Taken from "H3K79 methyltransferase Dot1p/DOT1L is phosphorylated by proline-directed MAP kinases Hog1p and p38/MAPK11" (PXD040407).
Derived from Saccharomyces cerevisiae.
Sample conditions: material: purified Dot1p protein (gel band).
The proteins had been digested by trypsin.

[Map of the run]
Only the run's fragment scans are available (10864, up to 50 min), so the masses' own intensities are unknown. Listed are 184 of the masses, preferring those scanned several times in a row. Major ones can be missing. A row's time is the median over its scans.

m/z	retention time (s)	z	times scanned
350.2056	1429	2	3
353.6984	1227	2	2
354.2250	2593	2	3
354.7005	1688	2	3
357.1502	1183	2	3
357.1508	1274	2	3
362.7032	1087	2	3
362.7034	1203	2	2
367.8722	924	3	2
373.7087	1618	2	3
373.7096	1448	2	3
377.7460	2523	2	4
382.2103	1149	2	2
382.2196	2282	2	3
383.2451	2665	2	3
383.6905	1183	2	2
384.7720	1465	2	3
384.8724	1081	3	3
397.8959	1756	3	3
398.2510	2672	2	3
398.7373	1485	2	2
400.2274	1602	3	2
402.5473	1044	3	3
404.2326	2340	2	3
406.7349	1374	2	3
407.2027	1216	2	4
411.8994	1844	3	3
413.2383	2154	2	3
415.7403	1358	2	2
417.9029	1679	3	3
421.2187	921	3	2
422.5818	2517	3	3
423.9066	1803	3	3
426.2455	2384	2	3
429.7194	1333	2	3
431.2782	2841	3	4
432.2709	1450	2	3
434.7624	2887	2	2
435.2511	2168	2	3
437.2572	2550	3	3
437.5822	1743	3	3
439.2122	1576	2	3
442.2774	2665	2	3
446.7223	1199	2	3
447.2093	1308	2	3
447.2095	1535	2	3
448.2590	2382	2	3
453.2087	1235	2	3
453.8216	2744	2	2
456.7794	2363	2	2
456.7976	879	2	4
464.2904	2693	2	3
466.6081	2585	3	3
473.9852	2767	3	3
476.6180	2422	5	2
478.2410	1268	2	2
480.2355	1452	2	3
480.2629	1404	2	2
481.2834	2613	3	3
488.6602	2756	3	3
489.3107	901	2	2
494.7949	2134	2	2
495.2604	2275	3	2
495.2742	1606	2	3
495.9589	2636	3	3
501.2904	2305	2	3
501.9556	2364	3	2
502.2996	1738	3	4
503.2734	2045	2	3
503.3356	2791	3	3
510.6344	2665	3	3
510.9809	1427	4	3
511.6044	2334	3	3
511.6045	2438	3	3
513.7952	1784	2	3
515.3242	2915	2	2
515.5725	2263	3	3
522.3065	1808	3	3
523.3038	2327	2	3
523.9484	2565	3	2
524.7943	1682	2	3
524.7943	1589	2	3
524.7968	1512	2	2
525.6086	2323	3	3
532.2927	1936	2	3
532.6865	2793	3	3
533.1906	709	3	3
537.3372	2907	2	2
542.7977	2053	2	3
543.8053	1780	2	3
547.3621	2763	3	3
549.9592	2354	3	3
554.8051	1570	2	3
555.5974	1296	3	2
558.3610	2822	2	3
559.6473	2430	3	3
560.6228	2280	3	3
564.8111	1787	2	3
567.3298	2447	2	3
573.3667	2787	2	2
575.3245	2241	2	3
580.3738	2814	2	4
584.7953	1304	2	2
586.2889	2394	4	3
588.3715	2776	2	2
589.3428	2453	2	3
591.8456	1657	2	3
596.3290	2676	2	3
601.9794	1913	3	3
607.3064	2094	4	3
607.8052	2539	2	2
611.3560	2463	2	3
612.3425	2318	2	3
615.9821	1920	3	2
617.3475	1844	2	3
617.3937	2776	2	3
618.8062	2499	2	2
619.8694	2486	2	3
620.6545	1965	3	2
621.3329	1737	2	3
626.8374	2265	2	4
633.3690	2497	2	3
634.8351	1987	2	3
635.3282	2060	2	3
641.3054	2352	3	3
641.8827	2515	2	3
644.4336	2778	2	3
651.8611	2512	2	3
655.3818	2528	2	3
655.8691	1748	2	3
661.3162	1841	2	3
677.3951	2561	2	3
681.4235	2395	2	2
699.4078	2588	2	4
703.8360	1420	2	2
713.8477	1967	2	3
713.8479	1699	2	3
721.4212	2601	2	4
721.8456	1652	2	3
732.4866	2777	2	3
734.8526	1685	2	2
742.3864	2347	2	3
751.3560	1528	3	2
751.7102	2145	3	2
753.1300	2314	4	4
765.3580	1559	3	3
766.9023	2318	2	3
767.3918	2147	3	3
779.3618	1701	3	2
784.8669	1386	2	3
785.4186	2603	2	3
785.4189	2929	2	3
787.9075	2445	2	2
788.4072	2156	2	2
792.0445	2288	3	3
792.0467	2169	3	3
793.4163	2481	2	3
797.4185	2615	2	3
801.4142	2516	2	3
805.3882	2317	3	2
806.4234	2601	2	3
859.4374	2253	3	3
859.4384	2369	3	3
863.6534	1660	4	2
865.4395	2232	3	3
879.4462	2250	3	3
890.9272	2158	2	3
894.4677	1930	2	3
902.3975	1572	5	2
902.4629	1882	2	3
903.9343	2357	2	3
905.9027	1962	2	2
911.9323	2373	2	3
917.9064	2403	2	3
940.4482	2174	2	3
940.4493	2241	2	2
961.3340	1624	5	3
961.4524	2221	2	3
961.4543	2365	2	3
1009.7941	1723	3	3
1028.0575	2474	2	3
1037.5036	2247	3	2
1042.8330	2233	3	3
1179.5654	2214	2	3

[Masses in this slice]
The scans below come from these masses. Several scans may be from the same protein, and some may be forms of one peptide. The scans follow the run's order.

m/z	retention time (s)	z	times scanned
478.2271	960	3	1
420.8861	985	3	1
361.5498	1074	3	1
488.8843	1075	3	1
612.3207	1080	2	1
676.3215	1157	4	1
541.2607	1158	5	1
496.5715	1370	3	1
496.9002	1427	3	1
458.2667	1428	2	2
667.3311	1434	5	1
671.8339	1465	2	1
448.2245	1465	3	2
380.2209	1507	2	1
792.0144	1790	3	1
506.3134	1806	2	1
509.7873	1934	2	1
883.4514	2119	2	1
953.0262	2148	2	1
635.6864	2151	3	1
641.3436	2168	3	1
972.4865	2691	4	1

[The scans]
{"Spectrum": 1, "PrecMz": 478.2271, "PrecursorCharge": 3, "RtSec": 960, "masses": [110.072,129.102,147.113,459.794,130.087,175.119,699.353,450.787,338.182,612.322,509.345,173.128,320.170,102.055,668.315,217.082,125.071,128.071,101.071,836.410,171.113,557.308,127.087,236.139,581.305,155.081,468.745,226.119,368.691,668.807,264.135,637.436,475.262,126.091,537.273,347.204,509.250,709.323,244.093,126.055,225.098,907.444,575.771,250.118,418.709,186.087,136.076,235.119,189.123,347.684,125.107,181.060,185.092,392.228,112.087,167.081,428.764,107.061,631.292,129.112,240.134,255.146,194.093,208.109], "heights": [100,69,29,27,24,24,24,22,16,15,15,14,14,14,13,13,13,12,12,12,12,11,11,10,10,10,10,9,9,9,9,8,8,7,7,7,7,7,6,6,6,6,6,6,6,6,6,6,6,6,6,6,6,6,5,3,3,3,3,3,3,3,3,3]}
Match: PGQDQAHSHQTAR
Assignment confidence: 99%
Source protein: Serine/threonine-protein kinase HAL5 (HAL5, P38970)
Fragment matches:
ion	m/z
Q immonium	101.07
H immonium	110.07
R-NH3 immonium	112.09
a_2	127.09
R immonium	129.11
b_2	155.08
y_1	175.12
a_3	255.15
y_3	347.20
y_7(2+)	418.71
y_4	475.26
y_9-H2O(2+)	509.25
y_10(2+)	575.77
y_5	612.32
y_11-NH3(2+)	631.29
y_12(2+)	668.32
y_6	699.35
y_7	836.41
y_8	907.44

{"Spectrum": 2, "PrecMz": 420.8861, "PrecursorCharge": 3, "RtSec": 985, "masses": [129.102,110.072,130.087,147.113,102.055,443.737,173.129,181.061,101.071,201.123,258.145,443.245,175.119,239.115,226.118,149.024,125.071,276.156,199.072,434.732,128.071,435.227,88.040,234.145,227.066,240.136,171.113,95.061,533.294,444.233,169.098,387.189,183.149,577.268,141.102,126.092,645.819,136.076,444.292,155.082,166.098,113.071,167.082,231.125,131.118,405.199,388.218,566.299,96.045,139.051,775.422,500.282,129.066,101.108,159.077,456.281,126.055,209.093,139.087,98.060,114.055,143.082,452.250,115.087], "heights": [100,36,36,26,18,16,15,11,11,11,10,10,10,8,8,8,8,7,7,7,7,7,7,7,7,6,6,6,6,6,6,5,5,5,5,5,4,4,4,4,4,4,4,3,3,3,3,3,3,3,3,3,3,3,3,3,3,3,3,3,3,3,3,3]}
Match: EDLQNKKEEK
Assignment confidence: 99%
Source protein: Serine/threonine-protein kinase HAL5 (HAL5, P38970)
Fragment matches:
ion	m/z
D immonium	88.04
Q immonium	101.07
K immonium	101.11
a_1	102.06
y_1-H2O	129.10
y_1-NH3	130.09
y_1	147.11
b_2-H2O	227.07
y_2-H2O	258.15
y_2	276.16
y_3-H2O	387.19
y_6(2+)	388.22
y_3	405.20
y_7-H2O(2+)	443.25
y_7-NH3(2+)	443.74
y_7(2+)	452.25
y_8-NH3(2+)	500.28
y_4	533.29
y_9(2+)	566.30
y_6	775.42

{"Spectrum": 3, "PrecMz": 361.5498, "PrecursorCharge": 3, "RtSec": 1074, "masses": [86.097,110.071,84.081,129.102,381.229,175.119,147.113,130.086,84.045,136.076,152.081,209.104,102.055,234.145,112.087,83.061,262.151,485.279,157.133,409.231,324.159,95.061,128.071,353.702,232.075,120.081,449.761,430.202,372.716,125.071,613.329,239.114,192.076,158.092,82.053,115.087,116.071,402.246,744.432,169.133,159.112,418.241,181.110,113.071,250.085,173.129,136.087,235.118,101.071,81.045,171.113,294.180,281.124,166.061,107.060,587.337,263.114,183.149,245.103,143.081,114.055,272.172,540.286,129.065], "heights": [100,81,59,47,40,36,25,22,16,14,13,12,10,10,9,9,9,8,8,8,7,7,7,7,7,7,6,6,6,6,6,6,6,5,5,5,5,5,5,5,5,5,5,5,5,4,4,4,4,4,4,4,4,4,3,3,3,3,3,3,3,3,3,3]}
Match: IAHPVRPHR
Assignment confidence: 75%
Lower-ranked matches: none of these, 25%
Source protein: Dual specificity protein phosphatase PPS1 (PPS1, P38148), if the peptide is right
Fragment matches:
ion	m/z
L/I immonium	86.10
H immonium	110.07
R-NH3 immonium	112.09
a_2	157.13
y_1-NH3	158.09
y_1	175.12
int(AH-CO)	181.11
int(AH)	209.10
int(HP)	235.12
y_6-NH3(2+)	372.72
y_6(2+)	381.23
y_3	409.23
y_7(2+)	449.76
y_8(2+)	485.28
y_6-NH3	744.43

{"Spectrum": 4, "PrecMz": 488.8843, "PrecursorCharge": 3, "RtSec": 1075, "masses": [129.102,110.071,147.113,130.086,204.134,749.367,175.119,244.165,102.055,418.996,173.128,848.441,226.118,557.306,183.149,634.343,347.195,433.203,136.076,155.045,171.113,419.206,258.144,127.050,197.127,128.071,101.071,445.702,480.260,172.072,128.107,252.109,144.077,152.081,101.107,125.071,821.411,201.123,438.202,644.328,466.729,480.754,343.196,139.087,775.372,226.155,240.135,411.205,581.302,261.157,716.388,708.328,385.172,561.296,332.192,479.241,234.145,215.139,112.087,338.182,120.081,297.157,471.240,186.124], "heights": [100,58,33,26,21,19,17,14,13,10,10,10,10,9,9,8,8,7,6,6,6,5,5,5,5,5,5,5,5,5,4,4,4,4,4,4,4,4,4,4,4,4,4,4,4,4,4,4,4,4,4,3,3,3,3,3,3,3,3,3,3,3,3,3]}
Match: NGNNDELM(+15.99)KNDGK
Assignment confidence: 98%
Source protein: Serine/threonine-protein kinase HAL5 (HAL5, P38970)
Fragment matches:
ion	m/z
K immonium	101.11
E immonium	102.06
y_1-H2O	129.10
y_1-NH3	130.09
a_2	144.08
y_1	147.11
b_2-NH3	155.05
b_2	172.07
y_2-H2O	186.12
y_2	204.13
y_7(2+)	411.21
y_4	433.20
y_8-H2O(2+)	466.73
y_5	561.30
y_6	708.33
y_7	821.41

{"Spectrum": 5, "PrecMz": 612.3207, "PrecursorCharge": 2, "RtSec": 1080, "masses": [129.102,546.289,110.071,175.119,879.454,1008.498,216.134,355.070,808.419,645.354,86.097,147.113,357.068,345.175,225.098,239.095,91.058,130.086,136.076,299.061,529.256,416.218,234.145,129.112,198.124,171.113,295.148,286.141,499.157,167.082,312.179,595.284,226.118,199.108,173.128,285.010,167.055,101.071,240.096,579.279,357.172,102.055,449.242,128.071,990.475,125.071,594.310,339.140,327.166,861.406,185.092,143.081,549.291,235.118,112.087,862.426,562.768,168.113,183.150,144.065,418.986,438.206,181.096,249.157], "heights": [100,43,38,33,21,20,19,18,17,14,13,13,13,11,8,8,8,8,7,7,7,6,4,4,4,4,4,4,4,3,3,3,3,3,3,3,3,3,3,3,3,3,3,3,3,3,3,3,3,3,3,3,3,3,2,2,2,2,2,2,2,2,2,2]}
Match: SKEAYVPHHR
Assignment confidence: 90%
Source protein: Serine/threonine-protein kinase HAL5 (HAL5, P38970)
Fragment matches:
ion	m/z
E immonium	102.06
H immonium	110.07
R-NH3 immonium	112.09
R immonium	129.11
Y immonium	136.08
y_1	175.12
b_2-H2O	198.12
b_2-NH3	199.11
b_2	216.13
int(PH)	235.12
y_2-NH3	295.15
y_2	312.18
b_3-H2O	327.17
b_3	345.18
b_4	416.22
y_3	449.24
y_4-NH3	529.26
y_4	546.29
b_5	579.28
y_5	645.35
y_6	808.42
y_7-NH3	862.43
y_7	879.45
y_8-H2O	990.48
y_8	1008.50

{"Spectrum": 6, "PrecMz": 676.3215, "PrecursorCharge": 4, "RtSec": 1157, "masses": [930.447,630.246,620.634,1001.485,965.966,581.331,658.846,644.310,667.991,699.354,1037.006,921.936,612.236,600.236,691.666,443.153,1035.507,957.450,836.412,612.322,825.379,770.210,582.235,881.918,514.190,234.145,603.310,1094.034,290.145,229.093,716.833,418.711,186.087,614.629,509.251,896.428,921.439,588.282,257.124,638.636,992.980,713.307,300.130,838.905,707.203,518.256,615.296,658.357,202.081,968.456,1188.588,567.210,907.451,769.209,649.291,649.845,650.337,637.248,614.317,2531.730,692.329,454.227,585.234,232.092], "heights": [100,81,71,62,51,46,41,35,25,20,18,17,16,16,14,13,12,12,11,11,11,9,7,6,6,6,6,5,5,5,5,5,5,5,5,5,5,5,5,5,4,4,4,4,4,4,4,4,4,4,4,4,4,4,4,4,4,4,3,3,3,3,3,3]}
Relative to scan 1, the neutral mass is about 1269.60 Da heavier. The peaks in common include scan 1's y_5, y_6, y_7, y_7(2+) and y_8.
Match: GISGSNNAAAPSSRPGQDQAHSHQTAR
Assignment confidence: 90%
Source protein: Serine/threonine-protein kinase HAL5 (HAL5, P38970)
Fragment matches:
ion	m/z
int(NA)	186.09
int(SN)	202.08
int(NN)	229.09
int(SGS)	232.09
int(NAA)	257.12
int(NNA)	300.13
y_7(2+)	418.71
y_8(2+)	454.23
y_9-H2O(2+)	509.25
y_9(2+)	518.26
y_16(3+)	588.28
y_5	612.32
y_17(3+)	620.63
y_18(3+)	644.31
y_19(3+)	667.99
y_20(3+)	691.67
y_6	699.35
y_13(2+)	716.83
b_10-H2O	825.38
y_7	836.41
y_16(2+)	881.92
y_8	907.45
y_17-H2O(2+)	921.44
y_17-NH3(2+)	921.94
y_17(2+)	930.45
y_18-NH3(2+)	957.45
y_18(2+)	965.97
y_19-NH3(2+)	992.98
y_19(2+)	1001.49
y_9	1035.51
y_20(2+)	1037.01
y_21(2+)	1094.03

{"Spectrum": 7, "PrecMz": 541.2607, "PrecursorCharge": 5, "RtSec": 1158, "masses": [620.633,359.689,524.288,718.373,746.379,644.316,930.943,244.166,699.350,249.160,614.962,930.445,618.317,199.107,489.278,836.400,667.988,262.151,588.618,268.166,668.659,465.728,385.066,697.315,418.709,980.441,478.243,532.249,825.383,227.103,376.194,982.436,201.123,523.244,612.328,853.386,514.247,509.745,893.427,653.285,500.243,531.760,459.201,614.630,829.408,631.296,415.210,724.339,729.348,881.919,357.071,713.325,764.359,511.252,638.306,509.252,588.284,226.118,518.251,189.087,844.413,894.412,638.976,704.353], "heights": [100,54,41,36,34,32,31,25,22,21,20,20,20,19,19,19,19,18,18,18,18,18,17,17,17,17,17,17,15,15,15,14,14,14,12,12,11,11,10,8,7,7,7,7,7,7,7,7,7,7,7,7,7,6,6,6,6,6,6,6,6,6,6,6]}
The same neutral mass as scan 6, in a different charge state and at about the same time. Recurring here: scan 6's y_7(2+), y_9(2+), y_16(2+), y_16(3+), y_17(2+), y_17(3+), y_18(3+) and y_19(3+).
Match: GISGSNNAAAPSSRPGQDQAHSHQTAR
Assignment confidence: 90%
Source protein: Serine/threonine-protein kinase HAL5 (HAL5, P38970)
Fragment matches:
ion	m/z
y_7(2+)	418.71
y_9-H2O(2+)	509.25
y_9-NH3(2+)	509.75
y_9(2+)	518.25
y_16(3+)	588.28
y_5	612.33
y_17(3+)	620.63
y_11-NH3(2+)	631.30
y_18(3+)	644.32
y_19(3+)	667.99
b_21(3+)	668.66
y_6	699.35
b_10-H2O	825.38
y_15-H2O(2+)	829.41
y_7	836.40
y_16(2+)	881.92
y_17(2+)	930.45
y_17(2+) iso1	930.94

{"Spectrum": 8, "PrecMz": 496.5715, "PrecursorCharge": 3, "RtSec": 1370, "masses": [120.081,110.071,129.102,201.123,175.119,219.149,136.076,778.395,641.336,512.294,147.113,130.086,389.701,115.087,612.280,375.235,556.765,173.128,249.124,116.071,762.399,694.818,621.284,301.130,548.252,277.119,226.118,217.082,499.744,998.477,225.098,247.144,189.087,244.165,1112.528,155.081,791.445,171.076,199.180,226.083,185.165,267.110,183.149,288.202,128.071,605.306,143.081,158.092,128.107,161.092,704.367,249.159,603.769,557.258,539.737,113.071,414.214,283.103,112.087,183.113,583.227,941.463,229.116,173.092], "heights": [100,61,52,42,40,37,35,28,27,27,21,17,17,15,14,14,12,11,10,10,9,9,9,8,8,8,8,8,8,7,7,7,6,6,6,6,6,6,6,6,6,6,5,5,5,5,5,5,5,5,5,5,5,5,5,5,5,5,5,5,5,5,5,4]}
Match: VFENGYHEHSLR
Assignment confidence: 99%
Source protein: Serine/threonine-protein kinase HAL5 (HAL5, P38970)
Fragment matches:
ion	m/z
H immonium	110.07
R-NH3 immonium	112.09
F immonium	120.08
Y immonium	136.08
y_1-NH3	158.09
int(SL-CO)	173.13
y_1	175.12
int(SL-H2O)	183.11
int(SL)	201.12
a_2	219.15
int(HS)	225.10
b_2	247.14
int(FE-CO)	249.12
int(HE)	267.11
int(FE)	277.12
y_2	288.20
int(YH)	301.13
y_3	375.24
y_6(2+)	389.70
y_8(2+)	499.74
y_4	512.29
y_9-NH3(2+)	548.25
y_9(2+)	556.77
y_10-H2O(2+)	612.28
y_10(2+)	621.28
y_5	641.34
y_11(2+)	694.82
y_6	778.40
y_7	941.46
y_8	998.48
y_9	1112.53

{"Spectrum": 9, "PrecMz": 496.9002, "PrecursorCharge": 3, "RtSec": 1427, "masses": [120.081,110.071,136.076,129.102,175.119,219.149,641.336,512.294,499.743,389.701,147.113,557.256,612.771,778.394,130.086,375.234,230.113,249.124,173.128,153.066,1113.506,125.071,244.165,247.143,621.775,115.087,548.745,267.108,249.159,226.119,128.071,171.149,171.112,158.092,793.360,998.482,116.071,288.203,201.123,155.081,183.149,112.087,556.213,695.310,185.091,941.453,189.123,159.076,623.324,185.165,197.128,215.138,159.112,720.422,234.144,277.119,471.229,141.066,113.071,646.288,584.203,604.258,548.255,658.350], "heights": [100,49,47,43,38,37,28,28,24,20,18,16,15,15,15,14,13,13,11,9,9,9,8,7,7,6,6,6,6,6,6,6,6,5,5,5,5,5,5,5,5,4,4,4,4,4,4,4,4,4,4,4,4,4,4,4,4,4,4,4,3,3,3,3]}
Compared with scan 8, this peptide measures about 0.99 Da heavier. Shared peaks include scan 8's y_3, y_4, y_5, y_6, y_6(2+), y_7, y_8 and y_8(2+). Shifted by that mass, divided by the ion's charge: scan 8's y_9 to 1113.51, y_9(2+) to 557.26, y_10(2+) to 621.78, y_11(2+) to 695.31.
Match: VFEN(+0.98)GYHEHSLR
Assignment confidence: 99%
Source protein: Serine/threonine-protein kinase HAL5 (HAL5, P38970)
Fragment matches:
ion	m/z
H immonium	110.07
R-NH3 immonium	112.09
F immonium	120.08
Y immonium	136.08
y_1-NH3	158.09
int(SL-CO)	173.13
y_1	175.12
int(SL)	201.12
a_2	219.15
b_2	247.14
int(FE-CO)	249.12
int(HE)	267.11
int(FE)	277.12
y_2	288.20
y_3	375.23
y_6(2+)	389.70
y_7(2+)	471.23
y_8(2+)	499.74
y_4	512.29
y_9-H2O(2+)	548.26
y_9-NH3(2+)	548.75
y_9(2+)	557.26
y_10-H2O(2+)	612.77
y_10(2+)	621.78
y_5-H2O	623.32
y_5	641.34
y_11(2+)	695.31
y_6	778.39
y_7	941.45
y_8	998.48
y_9	1113.51

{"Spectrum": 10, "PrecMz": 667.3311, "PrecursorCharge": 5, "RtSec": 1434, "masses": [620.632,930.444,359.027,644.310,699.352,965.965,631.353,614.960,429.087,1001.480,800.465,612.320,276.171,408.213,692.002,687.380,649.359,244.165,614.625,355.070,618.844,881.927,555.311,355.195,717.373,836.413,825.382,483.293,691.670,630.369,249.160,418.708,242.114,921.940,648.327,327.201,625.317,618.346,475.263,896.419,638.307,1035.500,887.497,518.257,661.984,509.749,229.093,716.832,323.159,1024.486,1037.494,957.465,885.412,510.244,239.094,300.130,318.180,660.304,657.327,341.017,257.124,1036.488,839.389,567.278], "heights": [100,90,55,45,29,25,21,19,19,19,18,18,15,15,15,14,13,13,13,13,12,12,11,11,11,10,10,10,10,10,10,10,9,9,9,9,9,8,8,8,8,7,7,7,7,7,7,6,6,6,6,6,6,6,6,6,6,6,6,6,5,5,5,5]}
Match: GLFKPSGISGSNNAAAPSSRPGQDQAHSHQTAR via the M+1 peak
Assignment confidence: 95%
Source protein: Serine/threonine-protein kinase HAL5 (HAL5, P38970)
Fragment matches:
ion	m/z
int(NN)	229.09
int(PSG)	242.11
int(NAA)	257.12
int(FK)	276.17
int(NNA)	300.13
b_3	318.18
int(PSGI)	355.20
y_7(2+)	418.71
y_4	475.26
y_9-NH3(2+)	509.75
y_9(2+)	518.26
y_5	612.32
y_17(3+)	620.63
y_18(3+)	644.31
b_14-NH3(2+)	657.33
b_7	687.38
y_20(3+)	691.67
y_20(3+) iso1	692.00
y_6	699.35
y_13(2+)	716.83
b_8	800.47
y_7	836.41
y_16(2+)	881.93
b_9	887.50
y_17-NH3(2+)	921.94
y_17(2+)	930.44
y_18(2+)	965.97
y_19(2+)	1001.48
y_9	1035.50

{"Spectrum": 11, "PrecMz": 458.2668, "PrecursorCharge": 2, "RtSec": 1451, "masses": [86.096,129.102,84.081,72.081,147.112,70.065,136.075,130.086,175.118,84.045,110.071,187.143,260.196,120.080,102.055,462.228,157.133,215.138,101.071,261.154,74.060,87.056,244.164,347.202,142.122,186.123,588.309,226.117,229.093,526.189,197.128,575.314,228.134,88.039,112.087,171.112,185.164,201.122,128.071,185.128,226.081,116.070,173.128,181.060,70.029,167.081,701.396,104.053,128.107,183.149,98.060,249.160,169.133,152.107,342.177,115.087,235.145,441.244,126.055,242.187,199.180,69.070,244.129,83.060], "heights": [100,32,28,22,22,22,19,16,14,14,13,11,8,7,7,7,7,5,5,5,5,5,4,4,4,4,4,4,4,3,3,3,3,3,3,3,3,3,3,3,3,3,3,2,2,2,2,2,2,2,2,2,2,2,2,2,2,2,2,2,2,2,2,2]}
Match: LTINNVNK
Assignment confidence: 95%
Source protein: Transposon Ty2-C Gag-Pol polyprotein (TY2B-C, P25384) (or a close relative)
Fragment matches:
ion	m/z
V immonium	72.08
T immonium	74.06
K-NH3 immonium	84.08
L/I immonium	86.10
N immonium	87.06
y_1-H2O	129.10
y_1-NH3	130.09
y_1	147.11
a_2	187.14
b_2-H2O	197.13
b_2	215.14
y_2-NH3	244.13
y_2	261.15
int(INN)	342.18
int(INNV)	441.24
y_5	588.31
y_6	701.40

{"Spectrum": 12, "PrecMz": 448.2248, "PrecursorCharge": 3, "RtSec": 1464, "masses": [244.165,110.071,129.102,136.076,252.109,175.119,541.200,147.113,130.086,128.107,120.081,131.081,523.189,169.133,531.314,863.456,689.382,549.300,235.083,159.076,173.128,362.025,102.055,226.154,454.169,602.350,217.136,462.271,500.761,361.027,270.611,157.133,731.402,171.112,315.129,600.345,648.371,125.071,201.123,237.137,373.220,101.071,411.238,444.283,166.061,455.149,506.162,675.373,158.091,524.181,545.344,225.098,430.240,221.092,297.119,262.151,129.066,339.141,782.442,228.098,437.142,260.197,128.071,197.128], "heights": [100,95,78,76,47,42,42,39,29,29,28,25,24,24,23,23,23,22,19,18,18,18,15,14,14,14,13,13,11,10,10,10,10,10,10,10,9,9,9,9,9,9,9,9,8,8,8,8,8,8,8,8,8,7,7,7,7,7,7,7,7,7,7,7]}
Match: NHSDSISASSLPK
Assignment confidence: 99%
Source protein: Serine/threonine-protein kinase HAL5 (HAL5, P38970)
Fragment matches:
ion	m/z
H immonium	110.07
y_1-H2O	129.10
y_1-NH3	130.09
int(SA-CO)	131.08
y_1	147.11
int(SA)	159.08
int(SI-CO)	173.13
int(SI)	201.12
int(HS)	225.10
y_2-H2O	226.15
b_2-NH3	235.08
y_2	244.17
b_2	252.11
b_3	339.14
b_4-NH3	437.14
y_4	444.28
b_4	454.17
b_5-H2O	523.19
y_5	531.31
b_5	541.20
y_6	602.35
y_7	689.38

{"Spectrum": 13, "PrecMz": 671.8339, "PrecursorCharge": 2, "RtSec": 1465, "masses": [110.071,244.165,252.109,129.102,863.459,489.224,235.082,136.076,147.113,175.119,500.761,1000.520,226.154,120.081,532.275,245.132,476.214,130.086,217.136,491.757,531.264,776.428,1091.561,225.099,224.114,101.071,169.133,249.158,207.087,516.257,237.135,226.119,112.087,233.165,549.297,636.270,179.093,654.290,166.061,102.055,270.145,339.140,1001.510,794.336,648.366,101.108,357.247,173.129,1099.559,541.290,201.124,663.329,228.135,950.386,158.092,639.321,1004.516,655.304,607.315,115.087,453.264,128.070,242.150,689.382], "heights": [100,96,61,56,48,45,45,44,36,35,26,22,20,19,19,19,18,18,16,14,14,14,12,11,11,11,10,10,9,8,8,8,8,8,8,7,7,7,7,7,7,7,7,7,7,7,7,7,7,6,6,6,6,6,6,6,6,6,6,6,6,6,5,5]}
Same neutral mass as scan 12, in a different charge state and at about the same time. The peaks in common include that scan's b_2, b_3, y_1, y_2 and y_7.
Match: NHSDSISASSLPK
Assignment confidence: 99%
Source protein: Serine/threonine-protein kinase HAL5 (HAL5, P38970)
Fragment matches:
ion	m/z
K immonium	101.11
H immonium	110.07
y_1-H2O	129.10
y_1-NH3	130.09
y_1	147.11
a_2	224.11
y_2-H2O	226.15
b_2-NH3	235.08
y_2	244.17
b_2	252.11
b_3	339.14
y_3	357.25
b_6-H2O	636.27
b_6	654.29
y_7	689.38
b_8-H2O	794.34
y_10	1004.52
y_11	1091.56

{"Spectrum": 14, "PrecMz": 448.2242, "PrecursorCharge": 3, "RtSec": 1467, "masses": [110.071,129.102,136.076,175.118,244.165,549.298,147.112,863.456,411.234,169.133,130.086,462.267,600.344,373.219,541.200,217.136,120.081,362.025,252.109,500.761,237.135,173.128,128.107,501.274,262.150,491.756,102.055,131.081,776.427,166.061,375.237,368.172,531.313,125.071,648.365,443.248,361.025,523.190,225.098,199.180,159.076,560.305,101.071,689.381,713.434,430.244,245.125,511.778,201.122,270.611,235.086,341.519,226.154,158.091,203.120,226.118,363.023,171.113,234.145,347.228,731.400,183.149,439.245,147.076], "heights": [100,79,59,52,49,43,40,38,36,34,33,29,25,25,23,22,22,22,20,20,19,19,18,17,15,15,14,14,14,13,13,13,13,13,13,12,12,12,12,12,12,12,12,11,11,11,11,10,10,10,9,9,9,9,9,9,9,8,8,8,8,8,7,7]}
The same precursor as scan 12 and at about the same time. Shared peaks include scan 12's b_2, b_5, y_1, y_2, y_5 and y_7.
Match: NHSDSISASSLPK
Assignment confidence: 99%
Source protein: Serine/threonine-protein kinase HAL5 (HAL5, P38970)
Fragment matches:
ion	m/z
H immonium	110.07
y_1-H2O	129.10
y_1-NH3	130.09
y_1	147.11
y_2-H2O	226.15
y_2	244.17
b_2	252.11
b_5-H2O	523.19
y_5	531.31
b_5	541.20
y_7	689.38

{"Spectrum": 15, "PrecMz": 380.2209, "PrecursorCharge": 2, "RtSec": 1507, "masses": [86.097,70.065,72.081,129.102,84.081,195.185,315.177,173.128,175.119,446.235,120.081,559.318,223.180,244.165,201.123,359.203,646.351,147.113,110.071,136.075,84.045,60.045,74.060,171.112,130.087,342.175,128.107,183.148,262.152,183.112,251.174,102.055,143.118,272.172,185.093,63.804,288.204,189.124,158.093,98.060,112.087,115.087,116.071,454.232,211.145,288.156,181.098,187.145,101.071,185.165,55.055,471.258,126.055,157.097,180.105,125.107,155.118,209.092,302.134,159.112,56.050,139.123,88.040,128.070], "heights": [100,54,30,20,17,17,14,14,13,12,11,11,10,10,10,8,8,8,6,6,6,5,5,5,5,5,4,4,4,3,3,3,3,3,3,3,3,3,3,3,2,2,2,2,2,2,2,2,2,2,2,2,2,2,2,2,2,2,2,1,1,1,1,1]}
Match: LSLSPSR
Assignment confidence: 98%
Source protein: Serine/threonine-protein kinase HAL5 (HAL5, P38970)
Fragment matches:
ion	m/z
S immonium	60.05
P immonium	70.07
L/I immonium	86.10
R-NH3 immonium	112.09
int(SP-CO)	157.10
y_1-NH3	158.09
a_2	173.13
y_1	175.12
b_2-H2O	183.11
int(SP)	185.09
b_2	201.12
y_2	262.15
int(SLS)	288.16
y_3-NH3	342.18
y_3	359.20
y_4	446.24
y_5	559.32
y_6	646.35

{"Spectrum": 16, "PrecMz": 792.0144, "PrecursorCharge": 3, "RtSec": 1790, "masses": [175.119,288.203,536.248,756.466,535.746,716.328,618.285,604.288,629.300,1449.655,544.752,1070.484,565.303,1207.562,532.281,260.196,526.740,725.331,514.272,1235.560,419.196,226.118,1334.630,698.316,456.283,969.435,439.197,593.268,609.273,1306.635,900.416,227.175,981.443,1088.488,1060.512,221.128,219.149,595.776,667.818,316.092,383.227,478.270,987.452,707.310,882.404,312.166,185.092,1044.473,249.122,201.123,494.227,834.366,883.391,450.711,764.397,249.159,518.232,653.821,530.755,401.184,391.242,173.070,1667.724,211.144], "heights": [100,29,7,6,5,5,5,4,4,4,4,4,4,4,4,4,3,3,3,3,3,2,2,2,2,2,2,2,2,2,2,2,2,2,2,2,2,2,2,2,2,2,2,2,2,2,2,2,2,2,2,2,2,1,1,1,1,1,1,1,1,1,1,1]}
Match: unassigned

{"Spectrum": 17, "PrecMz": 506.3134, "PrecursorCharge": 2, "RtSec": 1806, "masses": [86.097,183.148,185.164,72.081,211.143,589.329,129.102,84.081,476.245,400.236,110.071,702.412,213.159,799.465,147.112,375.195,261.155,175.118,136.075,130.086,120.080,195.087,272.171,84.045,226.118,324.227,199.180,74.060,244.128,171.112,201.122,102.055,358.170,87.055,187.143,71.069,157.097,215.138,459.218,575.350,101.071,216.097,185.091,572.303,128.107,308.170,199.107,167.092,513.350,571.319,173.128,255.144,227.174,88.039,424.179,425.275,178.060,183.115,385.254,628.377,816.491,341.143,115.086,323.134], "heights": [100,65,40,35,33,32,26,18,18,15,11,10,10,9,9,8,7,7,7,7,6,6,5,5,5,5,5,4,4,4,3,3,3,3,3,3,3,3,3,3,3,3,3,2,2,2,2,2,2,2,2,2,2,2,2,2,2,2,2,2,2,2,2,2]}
Match: VLPIITNNK
Assignment confidence: 99%
Source protein: Serine/threonine-protein kinase HAL5 (HAL5, P38970)
Fragment matches:
ion	m/z
V immonium	72.08
T immonium	74.06
K-NH3 immonium	84.08
L/I immonium	86.10
N immonium	87.06
y_1-H2O	129.10
y_1-NH3	130.09
y_1	147.11
int(LP-CO)	183.15
a_2	185.16
int(IT-CO)	187.14
int(II-CO)	199.18
int(LP)	211.14
b_2	213.16
int(IT)	215.14
int(TN)	216.10
int(II)	227.17
y_2-NH3	244.13
y_2	261.16
int(LPI)	324.23
y_3-NH3	358.17
y_3	375.20
y_7(2+)	400.24
int(PIIT)	425.28
y_4-NH3	459.22
y_4	476.25
y_5-H2O	571.32
y_5-NH3	572.30
y_5	589.33
y_6	702.41
y_7	799.47

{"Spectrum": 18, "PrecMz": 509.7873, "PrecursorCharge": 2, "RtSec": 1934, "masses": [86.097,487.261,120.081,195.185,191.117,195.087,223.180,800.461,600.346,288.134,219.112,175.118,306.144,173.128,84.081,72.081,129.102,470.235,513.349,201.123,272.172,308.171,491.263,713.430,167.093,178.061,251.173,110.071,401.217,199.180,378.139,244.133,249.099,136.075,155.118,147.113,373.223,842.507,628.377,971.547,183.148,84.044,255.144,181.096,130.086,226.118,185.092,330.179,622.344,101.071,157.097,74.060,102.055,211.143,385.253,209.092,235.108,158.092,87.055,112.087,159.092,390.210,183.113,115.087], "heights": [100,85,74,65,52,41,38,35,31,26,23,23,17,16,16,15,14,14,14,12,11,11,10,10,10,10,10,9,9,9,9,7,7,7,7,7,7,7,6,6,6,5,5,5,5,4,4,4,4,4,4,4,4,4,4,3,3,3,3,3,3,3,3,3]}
Match: AFSIIPSQR
Assignment confidence: 99%
Source protein: Serine/threonine-protein kinase HAL5 (HAL5, P38970)
Fragment matches:
ion	m/z
Q-NH3 immonium	84.04
L/I immonium	86.10
Q immonium	101.07
R-NH3 immonium	112.09
F immonium	120.08
int(PS-CO)	157.10
y_1-NH3	158.09
int(SI-CO)	173.13
y_1	175.12
int(SI-H2O)	183.11
int(IP-CO)	183.15
int(PS)	185.09
a_2	191.12
int(SI)	201.12
int(IP)	211.14
b_2	219.11
int(FS)	235.11
y_4(2+)	244.13
b_3-H2O	288.13
b_3	306.14
y_3	390.21
b_4-H2O	401.22
y_4-NH3	470.24
y_4	487.26
y_5	600.35
y_6	713.43
y_7	800.46

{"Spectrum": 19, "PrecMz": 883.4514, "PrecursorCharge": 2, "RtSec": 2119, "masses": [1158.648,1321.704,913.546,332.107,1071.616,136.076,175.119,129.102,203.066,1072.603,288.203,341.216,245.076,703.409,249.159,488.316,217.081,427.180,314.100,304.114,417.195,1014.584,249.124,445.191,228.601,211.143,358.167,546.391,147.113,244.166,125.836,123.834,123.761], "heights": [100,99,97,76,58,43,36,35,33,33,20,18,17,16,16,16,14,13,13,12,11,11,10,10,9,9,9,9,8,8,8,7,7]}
Match: no reliable match

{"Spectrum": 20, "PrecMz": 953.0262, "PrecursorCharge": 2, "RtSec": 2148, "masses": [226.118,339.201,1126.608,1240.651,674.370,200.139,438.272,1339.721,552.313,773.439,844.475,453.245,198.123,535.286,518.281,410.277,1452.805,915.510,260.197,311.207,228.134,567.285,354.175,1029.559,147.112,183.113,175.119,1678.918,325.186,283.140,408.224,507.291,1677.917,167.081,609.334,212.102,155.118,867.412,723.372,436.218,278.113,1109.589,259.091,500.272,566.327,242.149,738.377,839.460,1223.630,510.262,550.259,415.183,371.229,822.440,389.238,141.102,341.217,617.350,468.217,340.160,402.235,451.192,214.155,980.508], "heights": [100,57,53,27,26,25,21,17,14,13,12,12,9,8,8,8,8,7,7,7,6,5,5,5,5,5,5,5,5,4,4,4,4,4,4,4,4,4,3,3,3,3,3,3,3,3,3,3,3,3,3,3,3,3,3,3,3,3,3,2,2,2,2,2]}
Match: NIPQIVNPNAAVGVEELK
Assignment confidence: 99%
Source protein: Serine/threonine-protein kinase HAL5 (HAL5, P38970)
Fragment matches:
ion	m/z
y_1	147.11
int(PQ-CO)	198.12
a_2	200.14
int(NP)	212.10
int(QI-CO)	214.16
int(PQ)	226.12
b_2	228.13
int(QI)	242.15
int(EE)	259.09
y_2	260.20
int(PNA)	283.14
b_3	325.19
int(IPQ)	339.20
int(QIV)	341.22
int(PNAA)	354.18
y_3-H2O	371.23
y_3	389.24
int(GVEE)	415.18
b_4-NH3	436.22
int(PQIV)	438.27
b_4	453.25
y_4-H2O	500.27
y_4	518.28
int(PQIVN)	552.31
b_5	566.33
y_5	617.35
y_6	674.37
y_7	773.44
y_16(2+)	839.46
y_8	844.48
y_9	915.51
y_10	1029.56
y_11-NH3	1109.59
y_11	1126.61
y_12-NH3	1223.63
y_12	1240.65
y_13	1339.72
y_14	1452.81
y_16	1677.92
y_16 iso1	1678.92

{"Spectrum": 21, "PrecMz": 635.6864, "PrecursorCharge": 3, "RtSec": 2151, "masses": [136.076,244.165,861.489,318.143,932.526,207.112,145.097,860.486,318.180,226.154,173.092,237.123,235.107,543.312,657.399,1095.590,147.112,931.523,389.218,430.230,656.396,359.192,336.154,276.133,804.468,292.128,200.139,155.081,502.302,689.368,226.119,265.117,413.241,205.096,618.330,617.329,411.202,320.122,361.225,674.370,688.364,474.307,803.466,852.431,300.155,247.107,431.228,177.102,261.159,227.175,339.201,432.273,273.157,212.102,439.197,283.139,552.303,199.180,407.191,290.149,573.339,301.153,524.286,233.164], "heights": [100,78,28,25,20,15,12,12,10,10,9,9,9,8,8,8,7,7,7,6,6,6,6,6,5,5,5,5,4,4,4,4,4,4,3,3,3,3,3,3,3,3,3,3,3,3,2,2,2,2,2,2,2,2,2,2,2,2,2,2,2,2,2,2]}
Match: NIPQIVNPNAAVGVEELK
Assignment confidence: 60%
Lower-ranked matches: none of these, 40%
Source protein: Serine/threonine-protein kinase HAL5 (HAL5, P38970), if the peptide is right
Fragment matches:
ion	m/z
y_1	147.11
a_2	200.14
y_6	674.37

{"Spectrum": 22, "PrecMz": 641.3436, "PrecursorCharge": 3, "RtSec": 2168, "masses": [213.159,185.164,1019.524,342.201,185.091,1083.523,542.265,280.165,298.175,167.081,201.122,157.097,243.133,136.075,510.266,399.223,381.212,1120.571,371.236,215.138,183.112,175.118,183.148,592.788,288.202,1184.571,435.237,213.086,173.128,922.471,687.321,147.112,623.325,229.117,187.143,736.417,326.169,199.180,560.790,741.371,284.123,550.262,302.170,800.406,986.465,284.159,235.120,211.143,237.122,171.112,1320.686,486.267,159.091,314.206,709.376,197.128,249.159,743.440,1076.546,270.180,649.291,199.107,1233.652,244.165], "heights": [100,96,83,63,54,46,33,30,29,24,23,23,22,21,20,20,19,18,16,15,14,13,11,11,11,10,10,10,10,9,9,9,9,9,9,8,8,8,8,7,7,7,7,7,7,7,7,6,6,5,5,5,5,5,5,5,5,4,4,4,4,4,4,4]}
Match: VLEVPSITPGELHDLM(+15.99)R
Assignment confidence: 90%
Source protein: Dual specificity protein phosphatase PPS1 (PPS1, P38148)
Fragment matches:
ion	m/z
y_1	175.12
a_2	185.16
b_2	213.16
int(PSI-H2O)	280.17
int(PGE)	284.12
int(VPS)	284.16
int(PSI)	298.18
int(SIT)	302.17
a_3	314.21
int(EVP)	326.17
b_3	342.20
y_3-CH4SO	371.24
int(PSIT)	399.22
y_3	435.24
y_4-CH4SO	486.27
y_9-CH4SO(2+)	510.27
y_9(2+)	542.27
y_4	550.26
y_10-CH4SO(2+)	560.79
y_10(2+)	592.79
y_5-CH4SO	623.33
int(PGELHD)	649.29
y_5	687.32
y_13-CH4SO(2+)	709.38
y_13(2+)	741.37
y_6	800.41
y_8-CH4SO	922.47
y_8	986.47
y_9-CH4SO	1019.52
y_9	1083.52
y_10-CH4SO	1120.57
y_10	1184.57
y_11-CH4SO	1233.65
y_12-CH4SO	1320.69

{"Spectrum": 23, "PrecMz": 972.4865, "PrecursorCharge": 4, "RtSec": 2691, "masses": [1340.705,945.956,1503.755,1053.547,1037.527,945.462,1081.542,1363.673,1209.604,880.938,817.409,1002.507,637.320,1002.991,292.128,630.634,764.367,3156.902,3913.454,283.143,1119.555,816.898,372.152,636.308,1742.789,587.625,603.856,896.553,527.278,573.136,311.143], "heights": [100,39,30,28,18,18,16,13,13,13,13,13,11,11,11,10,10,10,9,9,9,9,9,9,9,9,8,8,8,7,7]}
Match: unknown

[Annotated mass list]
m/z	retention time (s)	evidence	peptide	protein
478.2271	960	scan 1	PGQDQAHSHQTAR	HAL5
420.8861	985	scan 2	EDLQNKKEEK	HAL5
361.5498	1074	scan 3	IAHPVRPHR (uncertain)	PPS1, if the peptide is right
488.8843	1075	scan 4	NGNNDELM(+15.99)KNDGK	HAL5
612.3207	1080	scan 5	SKEAYVPHHR	HAL5
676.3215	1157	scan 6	GISGSNNAAAPSSRPGQDQAHSHQTAR	HAL5
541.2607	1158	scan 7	GISGSNNAAAPSSRPGQDQAHSHQTAR	HAL5
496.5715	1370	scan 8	VFENGYHEHSLR	HAL5
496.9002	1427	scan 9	VFEN(+0.98)GYHEHSLR	HAL5
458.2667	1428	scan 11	LTINNVNK	TY2B-C (or a close relative)
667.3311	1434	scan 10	GLFKPSGISGSNNAAAPSSRPGQDQAHSHQTAR via the M+1 peak	HAL5
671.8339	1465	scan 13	NHSDSISASSLPK	HAL5
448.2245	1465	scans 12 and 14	NHSDSISASSLPK	HAL5
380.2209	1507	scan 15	LSLSPSR	HAL5
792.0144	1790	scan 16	unlabelled	-
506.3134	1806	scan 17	VLPIITNNK	HAL5
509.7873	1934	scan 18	AFSIIPSQR	HAL5
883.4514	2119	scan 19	unlabelled	-
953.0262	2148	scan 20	NIPQIVNPNAAVGVEELK	HAL5
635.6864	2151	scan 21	NIPQIVNPNAAVGVEELK (uncertain)	HAL5, if the peptide is right
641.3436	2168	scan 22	VLEVPSITPGELHDLM(+15.99)R	PPS1
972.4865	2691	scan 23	unlabelled	-

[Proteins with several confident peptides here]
- Scans 1, 2, 4, 5, 6, 7, 8, 9, 10, 12, 13, 14, 15, 17, 18 and 20: 12 peptides of Serine/threonine-protein kinase HAL5 (HAL5, P38970). These scans cover residues 24-56, 92-98, 129-138, 146-155, 271-283, 300-320, 389-397 and 414-444 of its 855 residues. Scan 21 may belong here too.